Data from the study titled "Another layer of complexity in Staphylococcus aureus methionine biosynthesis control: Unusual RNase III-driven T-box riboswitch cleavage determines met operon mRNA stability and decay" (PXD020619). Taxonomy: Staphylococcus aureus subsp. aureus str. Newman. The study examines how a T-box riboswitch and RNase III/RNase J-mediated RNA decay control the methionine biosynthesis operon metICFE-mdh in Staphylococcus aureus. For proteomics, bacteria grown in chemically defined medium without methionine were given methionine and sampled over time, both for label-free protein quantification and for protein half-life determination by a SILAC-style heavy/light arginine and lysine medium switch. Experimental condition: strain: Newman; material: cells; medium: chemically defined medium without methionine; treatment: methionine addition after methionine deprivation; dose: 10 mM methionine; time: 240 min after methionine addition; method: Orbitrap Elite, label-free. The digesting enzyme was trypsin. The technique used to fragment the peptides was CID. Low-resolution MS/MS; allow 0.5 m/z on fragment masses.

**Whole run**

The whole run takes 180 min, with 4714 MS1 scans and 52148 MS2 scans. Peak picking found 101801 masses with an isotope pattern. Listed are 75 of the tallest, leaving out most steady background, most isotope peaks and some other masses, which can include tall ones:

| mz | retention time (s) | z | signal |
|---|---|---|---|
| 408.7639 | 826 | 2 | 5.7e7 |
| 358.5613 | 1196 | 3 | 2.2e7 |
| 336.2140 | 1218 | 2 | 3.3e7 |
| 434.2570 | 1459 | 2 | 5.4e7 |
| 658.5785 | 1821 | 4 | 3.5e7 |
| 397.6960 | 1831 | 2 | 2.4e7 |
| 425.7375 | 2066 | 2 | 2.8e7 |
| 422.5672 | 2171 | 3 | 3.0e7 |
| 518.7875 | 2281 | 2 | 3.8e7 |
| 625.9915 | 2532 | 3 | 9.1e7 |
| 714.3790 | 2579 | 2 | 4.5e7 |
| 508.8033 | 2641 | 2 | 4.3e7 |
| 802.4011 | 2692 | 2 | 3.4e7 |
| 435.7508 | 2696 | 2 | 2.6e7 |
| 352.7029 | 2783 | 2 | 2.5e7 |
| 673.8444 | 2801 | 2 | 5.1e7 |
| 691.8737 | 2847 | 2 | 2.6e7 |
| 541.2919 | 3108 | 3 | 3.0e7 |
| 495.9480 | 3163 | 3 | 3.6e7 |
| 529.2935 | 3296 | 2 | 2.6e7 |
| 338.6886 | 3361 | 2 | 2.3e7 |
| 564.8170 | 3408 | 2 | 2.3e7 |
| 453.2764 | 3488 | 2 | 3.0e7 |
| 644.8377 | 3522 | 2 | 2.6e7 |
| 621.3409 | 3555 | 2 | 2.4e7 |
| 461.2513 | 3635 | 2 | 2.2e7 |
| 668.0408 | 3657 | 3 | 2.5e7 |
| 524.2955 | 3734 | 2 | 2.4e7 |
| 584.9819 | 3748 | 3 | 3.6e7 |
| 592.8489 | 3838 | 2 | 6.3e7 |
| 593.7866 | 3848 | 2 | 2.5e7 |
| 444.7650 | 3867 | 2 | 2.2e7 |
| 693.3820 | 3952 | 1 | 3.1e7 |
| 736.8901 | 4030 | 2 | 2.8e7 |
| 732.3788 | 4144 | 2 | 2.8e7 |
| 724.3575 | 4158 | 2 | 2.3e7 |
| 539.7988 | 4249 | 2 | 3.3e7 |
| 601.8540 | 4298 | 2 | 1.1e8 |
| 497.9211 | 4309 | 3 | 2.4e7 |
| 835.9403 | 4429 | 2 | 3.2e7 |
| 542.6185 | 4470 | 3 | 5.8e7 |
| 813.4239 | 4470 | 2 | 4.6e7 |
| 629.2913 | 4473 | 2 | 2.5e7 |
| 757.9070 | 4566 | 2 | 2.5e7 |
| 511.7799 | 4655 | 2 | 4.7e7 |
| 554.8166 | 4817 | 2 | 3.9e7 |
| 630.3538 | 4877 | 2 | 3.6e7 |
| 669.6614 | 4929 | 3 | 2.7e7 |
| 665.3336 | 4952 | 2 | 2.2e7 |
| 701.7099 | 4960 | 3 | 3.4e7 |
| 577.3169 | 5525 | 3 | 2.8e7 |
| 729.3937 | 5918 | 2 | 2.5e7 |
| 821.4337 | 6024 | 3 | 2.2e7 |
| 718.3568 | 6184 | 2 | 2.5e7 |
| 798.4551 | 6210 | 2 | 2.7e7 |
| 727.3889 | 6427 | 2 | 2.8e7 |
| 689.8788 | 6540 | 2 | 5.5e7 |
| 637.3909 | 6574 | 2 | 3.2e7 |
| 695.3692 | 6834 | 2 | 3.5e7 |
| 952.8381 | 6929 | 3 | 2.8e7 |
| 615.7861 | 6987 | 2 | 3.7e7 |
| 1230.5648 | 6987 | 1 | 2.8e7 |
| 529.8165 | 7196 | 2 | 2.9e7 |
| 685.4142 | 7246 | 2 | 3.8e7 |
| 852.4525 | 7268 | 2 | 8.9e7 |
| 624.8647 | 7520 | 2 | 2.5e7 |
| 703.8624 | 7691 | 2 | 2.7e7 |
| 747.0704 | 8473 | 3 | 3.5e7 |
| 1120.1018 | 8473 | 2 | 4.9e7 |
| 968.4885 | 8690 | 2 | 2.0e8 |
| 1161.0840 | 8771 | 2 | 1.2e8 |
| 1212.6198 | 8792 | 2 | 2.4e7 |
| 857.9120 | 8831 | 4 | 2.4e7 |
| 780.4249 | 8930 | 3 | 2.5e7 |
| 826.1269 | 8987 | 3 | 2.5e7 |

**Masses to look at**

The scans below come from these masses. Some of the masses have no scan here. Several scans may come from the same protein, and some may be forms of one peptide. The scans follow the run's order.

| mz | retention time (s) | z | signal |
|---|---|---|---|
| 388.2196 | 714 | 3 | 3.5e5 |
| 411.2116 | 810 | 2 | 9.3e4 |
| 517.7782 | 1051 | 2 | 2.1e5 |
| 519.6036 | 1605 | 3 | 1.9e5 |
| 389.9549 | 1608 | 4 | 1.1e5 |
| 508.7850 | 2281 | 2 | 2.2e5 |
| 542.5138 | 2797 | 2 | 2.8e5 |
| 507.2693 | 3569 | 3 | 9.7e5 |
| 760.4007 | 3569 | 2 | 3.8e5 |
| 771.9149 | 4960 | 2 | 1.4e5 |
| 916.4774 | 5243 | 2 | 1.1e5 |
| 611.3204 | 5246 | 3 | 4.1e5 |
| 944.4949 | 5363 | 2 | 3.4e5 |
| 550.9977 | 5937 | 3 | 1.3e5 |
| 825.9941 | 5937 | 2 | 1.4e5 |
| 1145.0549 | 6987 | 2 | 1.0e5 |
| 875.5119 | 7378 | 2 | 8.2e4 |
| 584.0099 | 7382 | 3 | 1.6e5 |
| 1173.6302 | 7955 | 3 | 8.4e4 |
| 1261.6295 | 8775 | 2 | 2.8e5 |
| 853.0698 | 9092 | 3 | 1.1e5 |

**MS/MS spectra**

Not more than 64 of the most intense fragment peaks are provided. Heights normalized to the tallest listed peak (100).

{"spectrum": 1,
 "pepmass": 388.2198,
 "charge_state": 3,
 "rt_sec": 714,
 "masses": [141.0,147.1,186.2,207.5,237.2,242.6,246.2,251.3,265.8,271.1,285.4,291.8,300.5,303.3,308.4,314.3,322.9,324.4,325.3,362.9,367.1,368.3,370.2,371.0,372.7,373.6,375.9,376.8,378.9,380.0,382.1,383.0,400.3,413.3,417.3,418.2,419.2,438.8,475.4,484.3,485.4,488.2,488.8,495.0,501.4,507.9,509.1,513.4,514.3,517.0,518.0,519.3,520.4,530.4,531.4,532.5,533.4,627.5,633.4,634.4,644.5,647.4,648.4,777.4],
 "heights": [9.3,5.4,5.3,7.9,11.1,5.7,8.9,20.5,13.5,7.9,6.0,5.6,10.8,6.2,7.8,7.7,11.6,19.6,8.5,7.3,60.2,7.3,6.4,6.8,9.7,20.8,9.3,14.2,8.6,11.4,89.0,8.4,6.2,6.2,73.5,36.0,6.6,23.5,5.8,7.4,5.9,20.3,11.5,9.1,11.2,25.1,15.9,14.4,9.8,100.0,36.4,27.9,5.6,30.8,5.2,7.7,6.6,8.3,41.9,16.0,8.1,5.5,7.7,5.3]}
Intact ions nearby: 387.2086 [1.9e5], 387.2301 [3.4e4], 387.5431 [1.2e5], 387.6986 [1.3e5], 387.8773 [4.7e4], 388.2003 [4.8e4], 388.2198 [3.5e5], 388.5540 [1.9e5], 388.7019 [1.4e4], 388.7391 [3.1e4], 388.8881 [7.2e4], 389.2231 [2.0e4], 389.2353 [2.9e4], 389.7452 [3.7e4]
Ranking: {"[Carbamidomethyl]-RGFTNINRK": "85%"}
Ion assignments: 147.1 is y1+ | 303.3 is y2+ | 417.3 is y3+ | 530.4 is y4+ | 265.8 is y4++ | 644.5 is y5+ | 322.9 is y5++ | 475.4 is y8++ | 271.1 is b2+ | 519.3 is b4+ | 633.4 is b5+ | 513.4 is y4-NH3+ | 251.3 is b4-H2O++ | 186.2 is a1+ | 373.6 is b6++ or y6++ | 382.1 is precursor-H2O+++ | 520.4 is b4+ 13C | 531.4 is y4+ 13C | 634.4 is b5+ 13C

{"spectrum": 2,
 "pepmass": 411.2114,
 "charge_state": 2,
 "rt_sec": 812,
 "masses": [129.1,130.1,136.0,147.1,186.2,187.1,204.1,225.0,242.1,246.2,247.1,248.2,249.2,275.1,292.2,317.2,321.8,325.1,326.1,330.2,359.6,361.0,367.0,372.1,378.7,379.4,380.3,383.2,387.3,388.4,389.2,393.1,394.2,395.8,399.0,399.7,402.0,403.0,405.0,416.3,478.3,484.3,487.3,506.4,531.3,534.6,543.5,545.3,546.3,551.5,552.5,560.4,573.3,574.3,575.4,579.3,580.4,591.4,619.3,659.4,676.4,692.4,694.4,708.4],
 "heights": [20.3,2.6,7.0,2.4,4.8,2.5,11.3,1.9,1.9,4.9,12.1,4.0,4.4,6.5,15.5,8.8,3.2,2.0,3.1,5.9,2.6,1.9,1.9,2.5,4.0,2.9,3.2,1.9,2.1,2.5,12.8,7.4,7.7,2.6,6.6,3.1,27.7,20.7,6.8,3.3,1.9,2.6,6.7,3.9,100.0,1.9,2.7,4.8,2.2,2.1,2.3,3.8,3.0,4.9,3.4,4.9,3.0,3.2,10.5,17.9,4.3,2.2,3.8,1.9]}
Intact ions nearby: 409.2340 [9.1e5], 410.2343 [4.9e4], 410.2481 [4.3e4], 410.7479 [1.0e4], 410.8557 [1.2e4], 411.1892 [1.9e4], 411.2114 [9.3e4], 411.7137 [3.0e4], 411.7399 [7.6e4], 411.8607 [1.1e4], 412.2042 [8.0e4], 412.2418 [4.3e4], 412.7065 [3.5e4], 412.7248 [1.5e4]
Ranking: unassigned

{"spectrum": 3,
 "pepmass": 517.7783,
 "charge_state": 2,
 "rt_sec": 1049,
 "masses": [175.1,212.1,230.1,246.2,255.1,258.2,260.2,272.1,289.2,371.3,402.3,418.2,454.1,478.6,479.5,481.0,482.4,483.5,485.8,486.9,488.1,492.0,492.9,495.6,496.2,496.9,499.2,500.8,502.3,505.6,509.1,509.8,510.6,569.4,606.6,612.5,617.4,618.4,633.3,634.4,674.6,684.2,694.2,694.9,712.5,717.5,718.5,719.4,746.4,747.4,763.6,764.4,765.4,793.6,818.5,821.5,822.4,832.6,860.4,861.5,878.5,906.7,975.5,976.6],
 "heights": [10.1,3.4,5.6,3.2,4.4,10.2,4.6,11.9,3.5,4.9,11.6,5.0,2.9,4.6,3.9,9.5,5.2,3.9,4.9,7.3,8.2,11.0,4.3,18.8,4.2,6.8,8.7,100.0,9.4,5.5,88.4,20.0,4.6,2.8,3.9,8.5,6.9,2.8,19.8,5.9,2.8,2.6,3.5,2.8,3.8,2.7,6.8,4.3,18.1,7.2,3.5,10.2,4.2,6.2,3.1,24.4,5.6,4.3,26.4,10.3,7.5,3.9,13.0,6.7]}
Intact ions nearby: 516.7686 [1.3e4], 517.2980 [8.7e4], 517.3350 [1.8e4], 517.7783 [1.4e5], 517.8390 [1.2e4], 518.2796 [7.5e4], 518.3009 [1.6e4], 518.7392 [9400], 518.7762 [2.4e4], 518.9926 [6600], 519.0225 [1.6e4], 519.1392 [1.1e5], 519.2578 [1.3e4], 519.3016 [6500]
Against scan 1, this peptide measures about 128.10 Da lighter. The peaks in common include that scan's b5+. Shifted by that mass: that scan's y2+ to 175.1 (y1+ here), y3+ to 289.2 (y2+ here), y4+ to 402.3 (y3+ here).
Ranking: {"[Carbamidomethyl]-RGFTNINR": "70%"}
Ion assignments: 175.1 is y1+ | 289.2 is y2+ | 402.3 is y3+ | 617.4 is y5+ | 764.4 is y6+ | 821.5 is y7+ | 418.2 is b3+ | 633.3 is b5+ | 746.4 is b6+ | 860.4 is b7+ | 272.1 is y2-NH3+ | 499.2 is y4-NH3+ | 502.3 is b4-NH3+ | 509.1 is precursor-H2O++ | 618.4 is y5+ 13C | 634.4 is b5+ 13C | 765.4 is y6+ 13C | 822.4 is y7+ 13C | 861.5 is b7+ 13C

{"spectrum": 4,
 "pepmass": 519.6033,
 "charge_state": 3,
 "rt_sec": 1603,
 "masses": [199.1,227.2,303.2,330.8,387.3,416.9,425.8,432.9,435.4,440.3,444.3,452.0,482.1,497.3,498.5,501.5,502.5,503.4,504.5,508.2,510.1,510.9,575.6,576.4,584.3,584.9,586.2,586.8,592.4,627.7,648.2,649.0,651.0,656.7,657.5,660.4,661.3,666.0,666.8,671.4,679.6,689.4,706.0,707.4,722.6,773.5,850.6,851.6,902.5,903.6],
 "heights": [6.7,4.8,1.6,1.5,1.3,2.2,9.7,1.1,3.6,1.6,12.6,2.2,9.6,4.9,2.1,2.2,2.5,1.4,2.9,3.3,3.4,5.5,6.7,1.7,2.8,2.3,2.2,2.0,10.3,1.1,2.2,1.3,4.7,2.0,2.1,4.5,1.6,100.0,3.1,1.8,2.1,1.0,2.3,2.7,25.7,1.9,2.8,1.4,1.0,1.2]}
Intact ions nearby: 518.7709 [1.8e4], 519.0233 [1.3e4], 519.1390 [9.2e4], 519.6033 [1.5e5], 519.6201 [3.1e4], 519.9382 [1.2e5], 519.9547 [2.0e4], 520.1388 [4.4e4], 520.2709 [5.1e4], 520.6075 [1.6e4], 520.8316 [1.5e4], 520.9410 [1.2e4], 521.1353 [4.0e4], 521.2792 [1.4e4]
Ranking: {"ILYQHELYGHQR": "99%"}
Ion assignments: 497.3 is y4+ | 660.4 is y5+ | 902.5 is y7+ | 452.0 is y7++ | 584.3 is y9++ | 666.0 is y10++ | 444.3 is y10+++ | 722.6 is y11++ | 482.1 is y11+++ | 227.2 is b2+ | 199.1 is a2+ | 661.3 is y5+ 13C

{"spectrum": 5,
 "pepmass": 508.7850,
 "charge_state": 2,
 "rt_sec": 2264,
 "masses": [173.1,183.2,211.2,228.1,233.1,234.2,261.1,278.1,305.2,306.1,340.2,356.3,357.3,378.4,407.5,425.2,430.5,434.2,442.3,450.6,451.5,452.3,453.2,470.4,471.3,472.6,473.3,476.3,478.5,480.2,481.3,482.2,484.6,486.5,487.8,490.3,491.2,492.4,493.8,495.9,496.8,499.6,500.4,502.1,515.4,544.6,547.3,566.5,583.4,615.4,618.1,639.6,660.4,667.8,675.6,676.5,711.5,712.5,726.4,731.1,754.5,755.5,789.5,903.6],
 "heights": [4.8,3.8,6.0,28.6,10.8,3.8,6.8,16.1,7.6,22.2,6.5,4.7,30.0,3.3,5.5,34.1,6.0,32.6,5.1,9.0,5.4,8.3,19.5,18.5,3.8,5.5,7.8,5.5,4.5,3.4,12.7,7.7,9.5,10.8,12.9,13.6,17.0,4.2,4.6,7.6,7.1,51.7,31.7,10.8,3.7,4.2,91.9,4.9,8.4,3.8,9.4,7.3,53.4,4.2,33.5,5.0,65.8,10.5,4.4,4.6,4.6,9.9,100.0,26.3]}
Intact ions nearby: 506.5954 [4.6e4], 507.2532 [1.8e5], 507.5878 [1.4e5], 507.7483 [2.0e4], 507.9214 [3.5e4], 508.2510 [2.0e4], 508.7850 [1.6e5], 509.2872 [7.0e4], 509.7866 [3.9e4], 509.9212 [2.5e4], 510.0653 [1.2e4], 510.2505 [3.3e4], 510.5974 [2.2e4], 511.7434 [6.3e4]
Ranking: {"INEIIEASK": "99%"}
Ion assignments: 305.2 is y3+ | 434.2 is y4+ | 547.3 is y5+ | 660.4 is y6+ | 789.5 is y7+ | 903.6 is y8+ | 228.1 is b2+ | 357.3 is b3+ | 470.4 is b4+ | 583.4 is b5+ | 211.2 is b2-NH3+ | 340.2 is b3-NH3+ | 453.2 is b4-NH3+ | 442.3 is a4+ | 755.5 is a7+ | 452.3 is b4-H2O+ or y8++ | 499.6 is precursor-H2O++ | 471.3 is b4+ 13C

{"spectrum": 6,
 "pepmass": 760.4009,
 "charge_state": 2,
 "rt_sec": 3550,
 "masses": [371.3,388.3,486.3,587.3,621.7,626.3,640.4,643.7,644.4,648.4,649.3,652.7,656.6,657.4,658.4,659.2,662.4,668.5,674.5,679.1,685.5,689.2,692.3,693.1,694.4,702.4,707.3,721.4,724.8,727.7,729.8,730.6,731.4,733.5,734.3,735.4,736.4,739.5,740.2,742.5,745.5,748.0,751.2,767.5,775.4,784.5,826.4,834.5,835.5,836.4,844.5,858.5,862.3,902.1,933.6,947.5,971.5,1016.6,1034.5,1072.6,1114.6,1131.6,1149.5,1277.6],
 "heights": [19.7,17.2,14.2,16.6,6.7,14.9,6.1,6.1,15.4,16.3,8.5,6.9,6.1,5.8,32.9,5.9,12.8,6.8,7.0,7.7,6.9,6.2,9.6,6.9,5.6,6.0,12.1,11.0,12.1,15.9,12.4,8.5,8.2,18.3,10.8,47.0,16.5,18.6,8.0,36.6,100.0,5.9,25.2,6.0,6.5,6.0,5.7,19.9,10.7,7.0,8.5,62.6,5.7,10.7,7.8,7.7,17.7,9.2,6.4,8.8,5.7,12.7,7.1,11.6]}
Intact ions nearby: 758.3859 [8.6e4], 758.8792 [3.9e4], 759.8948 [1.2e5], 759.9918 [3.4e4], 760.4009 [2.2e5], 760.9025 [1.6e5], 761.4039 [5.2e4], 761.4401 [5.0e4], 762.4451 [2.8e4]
Ranking: {"VSSSSTIISATDPVR": "99%"}
Ion assignments: 371.3 is y3+ | 486.3 is y4+ | 587.3 is y5+ | 658.4 is y6+ | 745.5 is y7+ | 858.5 is y8+ | 971.5 is y9+ | 1072.6 is y10+ | 662.4 is b7+ | 775.4 is b8+ | 862.3 is b9+ | 933.6 is b10+ | 1034.5 is b11+ | 1149.5 is b12+ | 640.4 is y6-H2O+ | 644.4 is b7-H2O+ | 844.5 is b9-H2O+ | 1016.6 is b11-H2O+ | 1131.6 is b12-H2O+ | 834.5 is a9+ | 659.2 is y6+ 13C

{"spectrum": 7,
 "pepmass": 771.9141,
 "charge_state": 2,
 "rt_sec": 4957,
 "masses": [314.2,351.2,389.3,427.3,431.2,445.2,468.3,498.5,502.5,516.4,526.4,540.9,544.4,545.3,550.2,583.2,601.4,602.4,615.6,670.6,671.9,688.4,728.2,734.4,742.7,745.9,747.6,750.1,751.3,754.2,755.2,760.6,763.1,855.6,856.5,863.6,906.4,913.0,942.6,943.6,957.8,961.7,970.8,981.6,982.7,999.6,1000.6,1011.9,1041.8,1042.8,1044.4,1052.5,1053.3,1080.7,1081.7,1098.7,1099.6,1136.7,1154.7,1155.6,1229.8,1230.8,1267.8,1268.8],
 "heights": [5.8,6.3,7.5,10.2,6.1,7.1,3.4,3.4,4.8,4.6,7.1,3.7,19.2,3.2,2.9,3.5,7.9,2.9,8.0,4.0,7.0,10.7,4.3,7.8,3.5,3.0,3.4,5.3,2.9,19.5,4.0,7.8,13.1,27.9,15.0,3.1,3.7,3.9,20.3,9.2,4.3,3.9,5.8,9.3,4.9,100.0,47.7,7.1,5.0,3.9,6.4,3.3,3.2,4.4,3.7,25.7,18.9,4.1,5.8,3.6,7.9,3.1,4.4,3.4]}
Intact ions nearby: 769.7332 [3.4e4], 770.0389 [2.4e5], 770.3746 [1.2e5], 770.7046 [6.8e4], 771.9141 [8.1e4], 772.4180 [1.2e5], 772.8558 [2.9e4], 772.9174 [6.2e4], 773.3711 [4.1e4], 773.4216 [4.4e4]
Ranking: {"EALMVGSPQQIIEK": "99%"}
Ion assignments: 389.3 is y3+ | 502.5 is y4+ | 855.6 is y7+ | 942.6 is y8+ | 999.6 is y9+ | 1098.7 is y10+ | 1229.8 is y11+ | 615.6 is y11++ | 314.2 is b3+ | 445.2 is b4+ | 544.4 is b5+ | 601.4 is b6+ | 688.4 is b7+ | 1154.7 is b11+ | 1267.8 is b12+ | 981.6 is y9-H2O+ | 1080.7 is y10-H2O+ | 427.3 is b4-H2O+ | 526.4 is b5-H2O+ | 1136.7 is b11-H2O+ | 516.4 is a5+ | 763.1 is precursor-H2O++ | 545.3 is b5+ 13C | 602.4 is b6+ 13C | 856.5 is y7+ 13C | 943.6 is y8+ 13C | 982.7 is y9-H2O+ 13C | 1000.6 is y9+ 13C | 1099.6 is y10+ 13C | 1155.6 is b11+ 13C | 1230.8 is y11+ 13C | 1268.8 is b12+ 13C

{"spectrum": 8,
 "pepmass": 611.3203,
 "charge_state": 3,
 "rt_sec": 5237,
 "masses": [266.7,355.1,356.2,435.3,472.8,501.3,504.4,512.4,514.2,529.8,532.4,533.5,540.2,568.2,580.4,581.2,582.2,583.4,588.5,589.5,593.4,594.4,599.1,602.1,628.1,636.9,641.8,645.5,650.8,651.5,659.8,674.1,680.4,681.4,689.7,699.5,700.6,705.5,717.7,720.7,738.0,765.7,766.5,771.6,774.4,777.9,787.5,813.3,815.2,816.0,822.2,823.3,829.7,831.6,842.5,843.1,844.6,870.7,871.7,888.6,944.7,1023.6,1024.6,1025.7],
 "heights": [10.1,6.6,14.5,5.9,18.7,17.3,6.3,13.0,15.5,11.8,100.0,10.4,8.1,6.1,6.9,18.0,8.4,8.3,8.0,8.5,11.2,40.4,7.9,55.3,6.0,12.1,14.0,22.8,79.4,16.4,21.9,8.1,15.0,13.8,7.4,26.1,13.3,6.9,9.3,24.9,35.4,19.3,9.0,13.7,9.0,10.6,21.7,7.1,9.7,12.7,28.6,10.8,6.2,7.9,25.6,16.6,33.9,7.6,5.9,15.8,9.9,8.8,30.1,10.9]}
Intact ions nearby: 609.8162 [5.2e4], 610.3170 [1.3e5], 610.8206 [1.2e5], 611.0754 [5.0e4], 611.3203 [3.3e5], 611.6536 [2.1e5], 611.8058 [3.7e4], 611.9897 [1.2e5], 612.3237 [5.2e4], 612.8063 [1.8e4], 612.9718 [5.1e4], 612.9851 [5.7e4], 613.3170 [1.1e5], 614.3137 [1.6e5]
Ranking: {"SGGGVRPGFEGGQ[Deamidated]LPLFR": "99%"}
Ion assignments: 435.3 is y3+ | 532.4 is y4+ | 266.7 is y4++ | 645.5 is y5+ | 774.4 is y6+ | 831.6 is y7+ | 888.6 is y8+ | 659.8 is y12++ | 738.0 is y13++ | 787.5 is y14++ | 816.0 is y15++ | 844.6 is y16++ | 514.2 is b6+ | 944.7 is b10+ | 472.8 is b10++ | 501.3 is b11++ | 529.8 is b12++ | 594.4 is b13++ | 650.8 is b14++ | 699.5 is b15++ | 829.7 is b17++ | 870.7 is y8-H2O+ | 593.4 is b7-H2O+ | 533.5 is y4+ 13C

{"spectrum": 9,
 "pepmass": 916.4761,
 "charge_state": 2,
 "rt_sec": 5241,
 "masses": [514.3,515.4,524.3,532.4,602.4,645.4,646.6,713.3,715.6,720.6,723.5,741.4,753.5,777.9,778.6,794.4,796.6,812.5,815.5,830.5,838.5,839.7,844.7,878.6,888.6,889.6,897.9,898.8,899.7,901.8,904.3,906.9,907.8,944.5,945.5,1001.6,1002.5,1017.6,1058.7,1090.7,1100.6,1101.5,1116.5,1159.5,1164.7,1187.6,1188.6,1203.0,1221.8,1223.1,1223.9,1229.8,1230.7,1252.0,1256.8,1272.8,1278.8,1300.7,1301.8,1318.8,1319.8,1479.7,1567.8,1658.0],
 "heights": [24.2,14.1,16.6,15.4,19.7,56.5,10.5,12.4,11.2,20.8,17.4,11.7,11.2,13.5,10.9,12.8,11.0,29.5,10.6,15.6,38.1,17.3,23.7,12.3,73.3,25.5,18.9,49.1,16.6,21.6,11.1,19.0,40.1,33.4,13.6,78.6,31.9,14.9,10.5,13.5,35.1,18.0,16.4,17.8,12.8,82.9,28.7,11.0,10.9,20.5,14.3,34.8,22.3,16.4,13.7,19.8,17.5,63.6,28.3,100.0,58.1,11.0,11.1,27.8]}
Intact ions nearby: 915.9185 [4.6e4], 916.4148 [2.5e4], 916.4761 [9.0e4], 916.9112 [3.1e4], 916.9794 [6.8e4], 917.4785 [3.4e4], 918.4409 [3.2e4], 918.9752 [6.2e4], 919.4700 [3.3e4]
The same neutral mass as scan 8, in a different charge state and at about the same time. The peaks in common include that scan's b6+, b10+, y4+, y5+, y8+ and y16++.
Ranking: {"SGGGVRPGFEGGQ[Deamidated]LPLFR": "90%"}
Ion assignments: 532.4 is y4+ | 645.4 is y5+ | 888.6 is y8+ | 1017.6 is y9+ | 1164.7 is y10+ | 1221.8 is y11+ | 1318.8 is y12+ | 844.7 is y16++ | 514.3 is b6+ | 815.5 is b9+ | 944.5 is b10+ | 1001.6 is b11+ | 1187.6 is b13+ | 1300.7 is b14+ | 1658.0 is b17+ | 907.8 is precursor-H2O++ | 646.6 is y5+ 13C | 889.6 is y8+ 13C | 945.5 is b10+ 13C | 1002.5 is b11+ 13C | 1188.6 is b13+ 13C | 1319.8 is y12+ 13C

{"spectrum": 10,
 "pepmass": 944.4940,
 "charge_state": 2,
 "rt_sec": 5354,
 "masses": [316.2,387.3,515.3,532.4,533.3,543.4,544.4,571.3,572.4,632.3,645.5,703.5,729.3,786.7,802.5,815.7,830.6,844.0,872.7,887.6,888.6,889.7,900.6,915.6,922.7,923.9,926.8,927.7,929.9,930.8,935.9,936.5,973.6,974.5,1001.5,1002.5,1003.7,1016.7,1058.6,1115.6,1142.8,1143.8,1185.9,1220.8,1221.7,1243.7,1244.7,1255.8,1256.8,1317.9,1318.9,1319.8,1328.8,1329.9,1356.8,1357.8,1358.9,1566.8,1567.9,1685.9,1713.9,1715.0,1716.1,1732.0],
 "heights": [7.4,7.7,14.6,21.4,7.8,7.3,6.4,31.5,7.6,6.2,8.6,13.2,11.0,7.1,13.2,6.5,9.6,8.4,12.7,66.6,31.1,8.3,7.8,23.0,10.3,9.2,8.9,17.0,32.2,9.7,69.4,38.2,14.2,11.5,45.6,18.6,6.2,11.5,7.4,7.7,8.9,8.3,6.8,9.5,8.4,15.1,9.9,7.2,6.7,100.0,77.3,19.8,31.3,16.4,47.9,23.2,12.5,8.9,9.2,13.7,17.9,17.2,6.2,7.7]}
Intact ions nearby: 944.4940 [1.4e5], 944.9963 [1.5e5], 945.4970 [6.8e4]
Against scan 8, this peptide measures about 56.03 Da heavier. Shared peaks include that scan's y4+, y5+ and y15++. Moved by the same mass, divided by the ion's charge: scan 8's y6+ to 830.6 (y7+ here), y7+ to 887.6 (y8+ here), y16++ to 872.7 (y17++ here).
Ranking: {"[Carbamidomethyl]-SGGGVRPGFEGGQLPLFR": "55%"}
Ion assignments: 532.4 is y4+ | 645.5 is y5+ | 830.6 is y7+ | 887.6 is y8+ | 1016.7 is y9+ | 1220.8 is y11+ | 1317.9 is y12+ | 815.7 is y15++ | 844.0 is y16++ | 872.7 is y17++ | 316.2 is b4+ | 571.3 is b6+ | 1001.5 is b10+ | 1058.6 is b11+ | 1115.6 is b12+ | 1243.7 is b13+ | 1356.8 is b14+ | 1566.8 is b16+ | 1713.9 is b17+ | 515.3 is y4-NH3+ | 387.3 is a5+ | 543.4 is a6+ | 973.6 is a10+ | 1685.9 is a17+ | 935.9 is precursor-H2O++ | 533.3 is y4+ 13C | 572.4 is b6+ 13C | 888.6 is y8+ 13C | 1002.5 is b10+ 13C | 1221.7 is y11+ 13C | 1244.7 is b13+ 13C | 1318.9 is y12+ 13C | 1357.8 is b14+ 13C | 1567.9 is b16+ 13C | 1715.0 is b17+ 13C

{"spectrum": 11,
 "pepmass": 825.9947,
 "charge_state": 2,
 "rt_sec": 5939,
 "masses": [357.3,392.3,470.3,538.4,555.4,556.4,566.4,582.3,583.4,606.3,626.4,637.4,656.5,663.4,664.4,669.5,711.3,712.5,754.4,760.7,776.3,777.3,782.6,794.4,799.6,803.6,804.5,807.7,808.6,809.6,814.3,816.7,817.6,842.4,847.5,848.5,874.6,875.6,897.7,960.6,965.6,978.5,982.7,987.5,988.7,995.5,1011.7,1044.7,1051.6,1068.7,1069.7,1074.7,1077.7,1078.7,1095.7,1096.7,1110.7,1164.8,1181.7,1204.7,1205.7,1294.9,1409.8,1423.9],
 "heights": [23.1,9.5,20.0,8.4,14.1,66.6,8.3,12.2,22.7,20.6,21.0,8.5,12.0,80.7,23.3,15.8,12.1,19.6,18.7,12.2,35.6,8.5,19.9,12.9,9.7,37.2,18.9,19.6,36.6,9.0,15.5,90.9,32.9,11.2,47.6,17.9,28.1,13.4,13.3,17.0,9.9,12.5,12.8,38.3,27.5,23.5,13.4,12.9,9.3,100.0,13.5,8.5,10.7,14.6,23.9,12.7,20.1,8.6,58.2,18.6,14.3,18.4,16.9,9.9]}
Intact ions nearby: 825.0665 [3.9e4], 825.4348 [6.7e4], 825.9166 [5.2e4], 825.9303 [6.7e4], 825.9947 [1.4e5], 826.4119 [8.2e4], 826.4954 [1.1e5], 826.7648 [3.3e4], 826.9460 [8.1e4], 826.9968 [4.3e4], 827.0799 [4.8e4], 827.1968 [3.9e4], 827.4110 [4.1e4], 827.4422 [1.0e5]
Ranking: {"NIELIGNDIIPAIKK": "99%"}
Ion assignments: 556.4 is y5+ | 669.5 is y6+ | 782.6 is y7+ | 897.7 is y8+ | 1011.7 is y9+ | 1068.7 is y10+ | 1181.7 is y11+ | 1294.9 is y12+ | 1423.9 is y13+ | 712.5 is y13++ | 357.3 is b3+ | 470.3 is b4+ | 583.4 is b5+ | 754.4 is b7+ | 1095.7 is b10+ | 538.4 is y5-H2O+ | 1051.6 is y10-NH3+ | 1164.8 is y11-NH3+ | 566.4 is b5-NH3+ | 965.6 is b9-NH3+ | 1077.7 is b10-H2O+ | 555.4 is a5+ | 816.7 is precursor-H2O++ | 1069.7 is y10+ 13C | 1096.7 is b10+ 13C

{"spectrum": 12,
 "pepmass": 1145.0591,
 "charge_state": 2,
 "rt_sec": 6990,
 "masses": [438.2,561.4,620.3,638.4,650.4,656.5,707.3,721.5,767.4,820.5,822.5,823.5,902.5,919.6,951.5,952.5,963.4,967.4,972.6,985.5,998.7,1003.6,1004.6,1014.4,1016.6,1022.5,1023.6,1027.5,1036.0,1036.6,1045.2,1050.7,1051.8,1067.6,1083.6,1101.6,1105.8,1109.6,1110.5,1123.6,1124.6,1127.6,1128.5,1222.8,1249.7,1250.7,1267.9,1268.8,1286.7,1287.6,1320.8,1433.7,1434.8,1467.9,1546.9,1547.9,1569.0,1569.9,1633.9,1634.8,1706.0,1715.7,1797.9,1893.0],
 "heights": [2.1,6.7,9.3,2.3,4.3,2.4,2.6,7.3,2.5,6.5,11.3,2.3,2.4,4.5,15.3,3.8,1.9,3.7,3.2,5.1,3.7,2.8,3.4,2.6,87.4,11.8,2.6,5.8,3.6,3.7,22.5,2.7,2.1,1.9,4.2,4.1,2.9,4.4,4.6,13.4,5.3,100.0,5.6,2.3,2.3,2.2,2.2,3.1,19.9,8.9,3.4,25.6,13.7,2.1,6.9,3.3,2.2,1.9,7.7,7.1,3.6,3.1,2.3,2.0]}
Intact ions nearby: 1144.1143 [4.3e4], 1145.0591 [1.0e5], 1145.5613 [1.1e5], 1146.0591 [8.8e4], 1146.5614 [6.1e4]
Ranking: {"SLPVSTASLFYTAETTQDAMR": "99%"}
Ion assignments: 620.3 is y5+ | 721.5 is y6+ | 822.5 is y7+ | 951.5 is y8+ | 1022.5 is y9+ | 1123.6 is y10+ | 1286.7 is y11+ | 1433.7 is y12+ | 1546.9 is y13+ | 1633.9 is y14+ | 1893.0 is y17+ | 1045.2 is y19++ | 1101.6 is y20++ | 656.5 is b7+ | 1003.6 is b10+ | 1467.9 is b14+ | 1569.0 is b15+ | 1797.9 is b17+ | 1004.6 is y9-H2O+ | 638.4 is b7-H2O+ | 1249.7 is b12-H2O+ | 1320.8 is b13-H2O+ | 823.5 is y7+ 13C | 952.5 is y8+ 13C | 1023.6 is y9+ 13C | 1124.6 is y10+ 13C | 1250.7 is b12-H2O+ 13C | 1287.6 is y11+ 13C | 1434.8 is y12+ 13C | 1547.9 is y13+ 13C | 1569.9 is b15+ 13C | 1634.8 is y14+ 13C

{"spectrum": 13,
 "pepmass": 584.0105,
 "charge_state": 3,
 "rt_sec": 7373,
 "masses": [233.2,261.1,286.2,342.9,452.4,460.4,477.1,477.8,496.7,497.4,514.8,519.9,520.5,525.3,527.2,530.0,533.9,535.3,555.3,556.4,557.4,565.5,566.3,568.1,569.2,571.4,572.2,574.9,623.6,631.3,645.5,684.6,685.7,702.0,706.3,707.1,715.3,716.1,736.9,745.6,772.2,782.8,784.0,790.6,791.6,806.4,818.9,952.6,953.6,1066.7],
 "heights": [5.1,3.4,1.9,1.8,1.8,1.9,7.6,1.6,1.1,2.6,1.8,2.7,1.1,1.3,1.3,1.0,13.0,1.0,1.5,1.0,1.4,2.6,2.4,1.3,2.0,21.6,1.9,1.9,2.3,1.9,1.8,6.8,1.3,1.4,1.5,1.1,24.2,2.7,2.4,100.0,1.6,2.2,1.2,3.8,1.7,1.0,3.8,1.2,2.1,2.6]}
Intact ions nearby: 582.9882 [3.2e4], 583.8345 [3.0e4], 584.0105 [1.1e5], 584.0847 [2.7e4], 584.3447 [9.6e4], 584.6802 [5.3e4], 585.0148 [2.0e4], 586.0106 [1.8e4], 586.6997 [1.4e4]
Ranking: {"IFPRPIDNILPIWR": "90%"}
Ion assignments: 571.4 is y4+ | 684.6 is y5+ | 745.6 is y12++ | 818.9 is y13++ | 261.1 is b2+ | 953.6 is b8+ | 1066.7 is b9+ | 533.9 is b9++ | 233.2 is a2+ | 572.2 is y4+ 13C | 685.7 is y5+ 13C

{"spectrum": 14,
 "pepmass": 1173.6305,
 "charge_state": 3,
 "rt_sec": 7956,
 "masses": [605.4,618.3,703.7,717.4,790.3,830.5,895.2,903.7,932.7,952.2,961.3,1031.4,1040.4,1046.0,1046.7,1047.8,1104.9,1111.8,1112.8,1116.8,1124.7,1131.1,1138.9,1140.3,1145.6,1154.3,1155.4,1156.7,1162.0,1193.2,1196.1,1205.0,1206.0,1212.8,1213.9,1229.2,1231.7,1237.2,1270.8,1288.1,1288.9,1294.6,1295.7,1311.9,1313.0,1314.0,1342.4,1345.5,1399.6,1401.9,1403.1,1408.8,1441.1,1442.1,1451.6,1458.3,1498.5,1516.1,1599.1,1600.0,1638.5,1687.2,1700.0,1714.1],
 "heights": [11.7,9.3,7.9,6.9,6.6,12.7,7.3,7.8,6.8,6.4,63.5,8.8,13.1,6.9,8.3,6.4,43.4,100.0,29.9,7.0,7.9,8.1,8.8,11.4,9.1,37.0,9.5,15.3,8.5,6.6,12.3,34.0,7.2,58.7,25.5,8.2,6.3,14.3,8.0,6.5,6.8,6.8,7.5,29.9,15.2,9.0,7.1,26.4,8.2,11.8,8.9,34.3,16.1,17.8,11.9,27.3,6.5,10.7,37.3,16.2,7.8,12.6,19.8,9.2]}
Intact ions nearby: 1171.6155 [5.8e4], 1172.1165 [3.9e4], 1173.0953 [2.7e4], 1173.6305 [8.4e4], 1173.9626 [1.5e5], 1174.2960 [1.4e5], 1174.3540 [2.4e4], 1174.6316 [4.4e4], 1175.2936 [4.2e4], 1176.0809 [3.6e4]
Ranking: {"KEYAIVNLDQLNKFEDGTEVTPALLVESGVVK": "99%"}
Ion assignments: 618.3 is y6+ | 717.4 is y7+ | 830.5 is y8+ | 1111.8 is y11+ | 1212.8 is y12+ | 1311.9 is y13+ | 1599.1 is y16+ | 1714.1 is y17+ | 1116.8 is y21++ | 1237.2 is y23++ | 1458.3 is y27++ | 1131.1 is y31+++ | 605.4 is b5+ | 1046.7 is b9+ | 961.3 is b16++ | 1040.4 is b18++ | 1104.9 is b19++ | 1154.3 is b20++ | 1205.0 is b21++ | 1288.9 is b23++ | 1345.5 is b24++ | 1451.6 is b26++ | 1516.1 is b27++ | 1342.4 is y25-H2O++ | 1156.7 is b10-H2O+ | 1270.8 is b11-NH3+ | 952.2 is b16-H2O++ | 1401.9 is b12+ or b25++ | 1687.2 is b31++ or y31-H2O++ | 1047.8 is b9+ 13C | 1112.8 is y11+ 13C | 1213.9 is y12+ 13C | 1313.0 is y13+ 13C | 1600.0 is y16+ 13C

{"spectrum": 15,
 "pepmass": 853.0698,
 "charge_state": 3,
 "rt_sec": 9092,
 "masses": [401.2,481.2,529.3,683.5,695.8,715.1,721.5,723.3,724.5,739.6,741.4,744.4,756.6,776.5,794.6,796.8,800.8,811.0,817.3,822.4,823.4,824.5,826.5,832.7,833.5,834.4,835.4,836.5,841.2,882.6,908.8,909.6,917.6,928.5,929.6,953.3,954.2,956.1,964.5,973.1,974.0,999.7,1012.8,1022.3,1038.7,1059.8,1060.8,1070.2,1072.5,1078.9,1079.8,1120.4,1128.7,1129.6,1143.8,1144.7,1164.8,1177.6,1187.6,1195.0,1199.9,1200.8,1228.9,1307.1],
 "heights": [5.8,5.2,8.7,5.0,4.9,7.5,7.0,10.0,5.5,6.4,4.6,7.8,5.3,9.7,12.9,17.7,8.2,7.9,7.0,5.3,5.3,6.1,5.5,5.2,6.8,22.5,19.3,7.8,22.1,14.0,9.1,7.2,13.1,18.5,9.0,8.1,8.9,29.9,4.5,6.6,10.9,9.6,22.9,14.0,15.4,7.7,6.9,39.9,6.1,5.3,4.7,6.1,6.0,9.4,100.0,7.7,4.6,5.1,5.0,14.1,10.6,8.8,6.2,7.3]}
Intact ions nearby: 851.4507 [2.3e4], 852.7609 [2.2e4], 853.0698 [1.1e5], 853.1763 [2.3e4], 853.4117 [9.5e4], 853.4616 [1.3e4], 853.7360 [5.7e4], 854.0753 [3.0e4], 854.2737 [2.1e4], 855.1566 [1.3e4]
Ranking: {"TGIFDLFGYDLKDYDELFEEK": "99%"}
Ion assignments: 1072.5 is y8+ | 1187.6 is y9+ | 715.1 is y11++ | 956.1 is y15++ | 1012.8 is y16++ | 1070.2 is y17++ | 1143.8 is y18++ | 800.8 is y19+++ | 1228.9 is y20++ | 1129.6 is b10+ | 401.2 is b4-H2O+ | 833.5 is b8-H2O+ | 776.5 is b7-H2O+ or y6-H2O+ | 794.6 is y6+ or b7+ | 882.6 is y14++ or b15++

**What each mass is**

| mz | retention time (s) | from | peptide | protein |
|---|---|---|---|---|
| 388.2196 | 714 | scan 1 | [Carbamidomethyl]-RGFTNINRK | rplO |
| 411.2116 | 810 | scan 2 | no label | - |
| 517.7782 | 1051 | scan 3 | [Carbamidomethyl]-RGFTNINR (uncertain) | rplO, if the peptide is right |
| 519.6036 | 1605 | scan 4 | ILYQHELYGHQR | Luciferase-like monooxygenase (A0A0H3K666) |
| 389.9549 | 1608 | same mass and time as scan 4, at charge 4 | ILYQHELYGHQR | Luciferase-like monooxygenase (A0A0H3K666) |
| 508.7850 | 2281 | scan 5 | INEIIEASK | Luciferase-like monooxygenase (A0A0H3K666) |
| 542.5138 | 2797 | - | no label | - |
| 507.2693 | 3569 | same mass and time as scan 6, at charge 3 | VSSSSTIISATDPVR | Luciferase-like monooxygenase (A0A0H3K666) |
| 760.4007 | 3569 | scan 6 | VSSSSTIISATDPVR | Luciferase-like monooxygenase (A0A0H3K666) |
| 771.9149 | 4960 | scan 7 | EALMVGSPQQIIEK | Luciferase-like monooxygenase (A0A0H3K666) |
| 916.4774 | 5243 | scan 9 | SGGGVRPGFEGGQ[Deamidated]LPLFR | rplO |
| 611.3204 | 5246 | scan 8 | SGGGVRPGFEGGQ[Deamidated]LPLFR | rplO |
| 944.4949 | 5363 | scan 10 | [Carbamidomethyl]-SGGGVRPGFEGGQLPLFR (uncertain) | rplO, if the peptide is right |
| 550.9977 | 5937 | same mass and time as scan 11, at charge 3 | NIELIGNDIIPAIKK | Luciferase-like monooxygenase (A0A0H3K666) |
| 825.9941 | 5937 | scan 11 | NIELIGNDIIPAIKK | Luciferase-like monooxygenase (A0A0H3K666) |
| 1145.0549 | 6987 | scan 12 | SLPVSTASLFYTAETTQDAMR | Luciferase-like monooxygenase (A0A0H3K666) |
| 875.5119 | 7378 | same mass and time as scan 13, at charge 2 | IFPRPIDNILPIWR | Luciferase-like monooxygenase (A0A0H3K666) |
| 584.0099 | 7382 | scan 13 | IFPRPIDNILPIWR | Luciferase-like monooxygenase (A0A0H3K666) |
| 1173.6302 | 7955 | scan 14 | KEYAIVNLDQLNKFEDGTEVTPALLVESGVVK | rplO |
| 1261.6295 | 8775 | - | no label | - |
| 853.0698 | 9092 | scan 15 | TGIFDLFGYDLKDYDELFEEK | Luciferase-like monooxygenase (A0A0H3K666) |

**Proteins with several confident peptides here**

- Scans 1, 8, 9 and 14: 3 peptides of Large ribosomal subunit protein uL15 (rplO, A6QJ73). These scans cover residues 42-59 and 64-103 of its 146 residues. Scans 3 and 10 may belong here too.
- Scans 4, 5, 6, 7, 11, 12, 13 and 15: 8 peptides of Luciferase-like monooxygenase (NWMN_0331, A0A0H3K666). These scans cover residues 38-46, 87-101, 127-147, 175-188, 241-261, 292-317 and 335-349 of its 353 residues.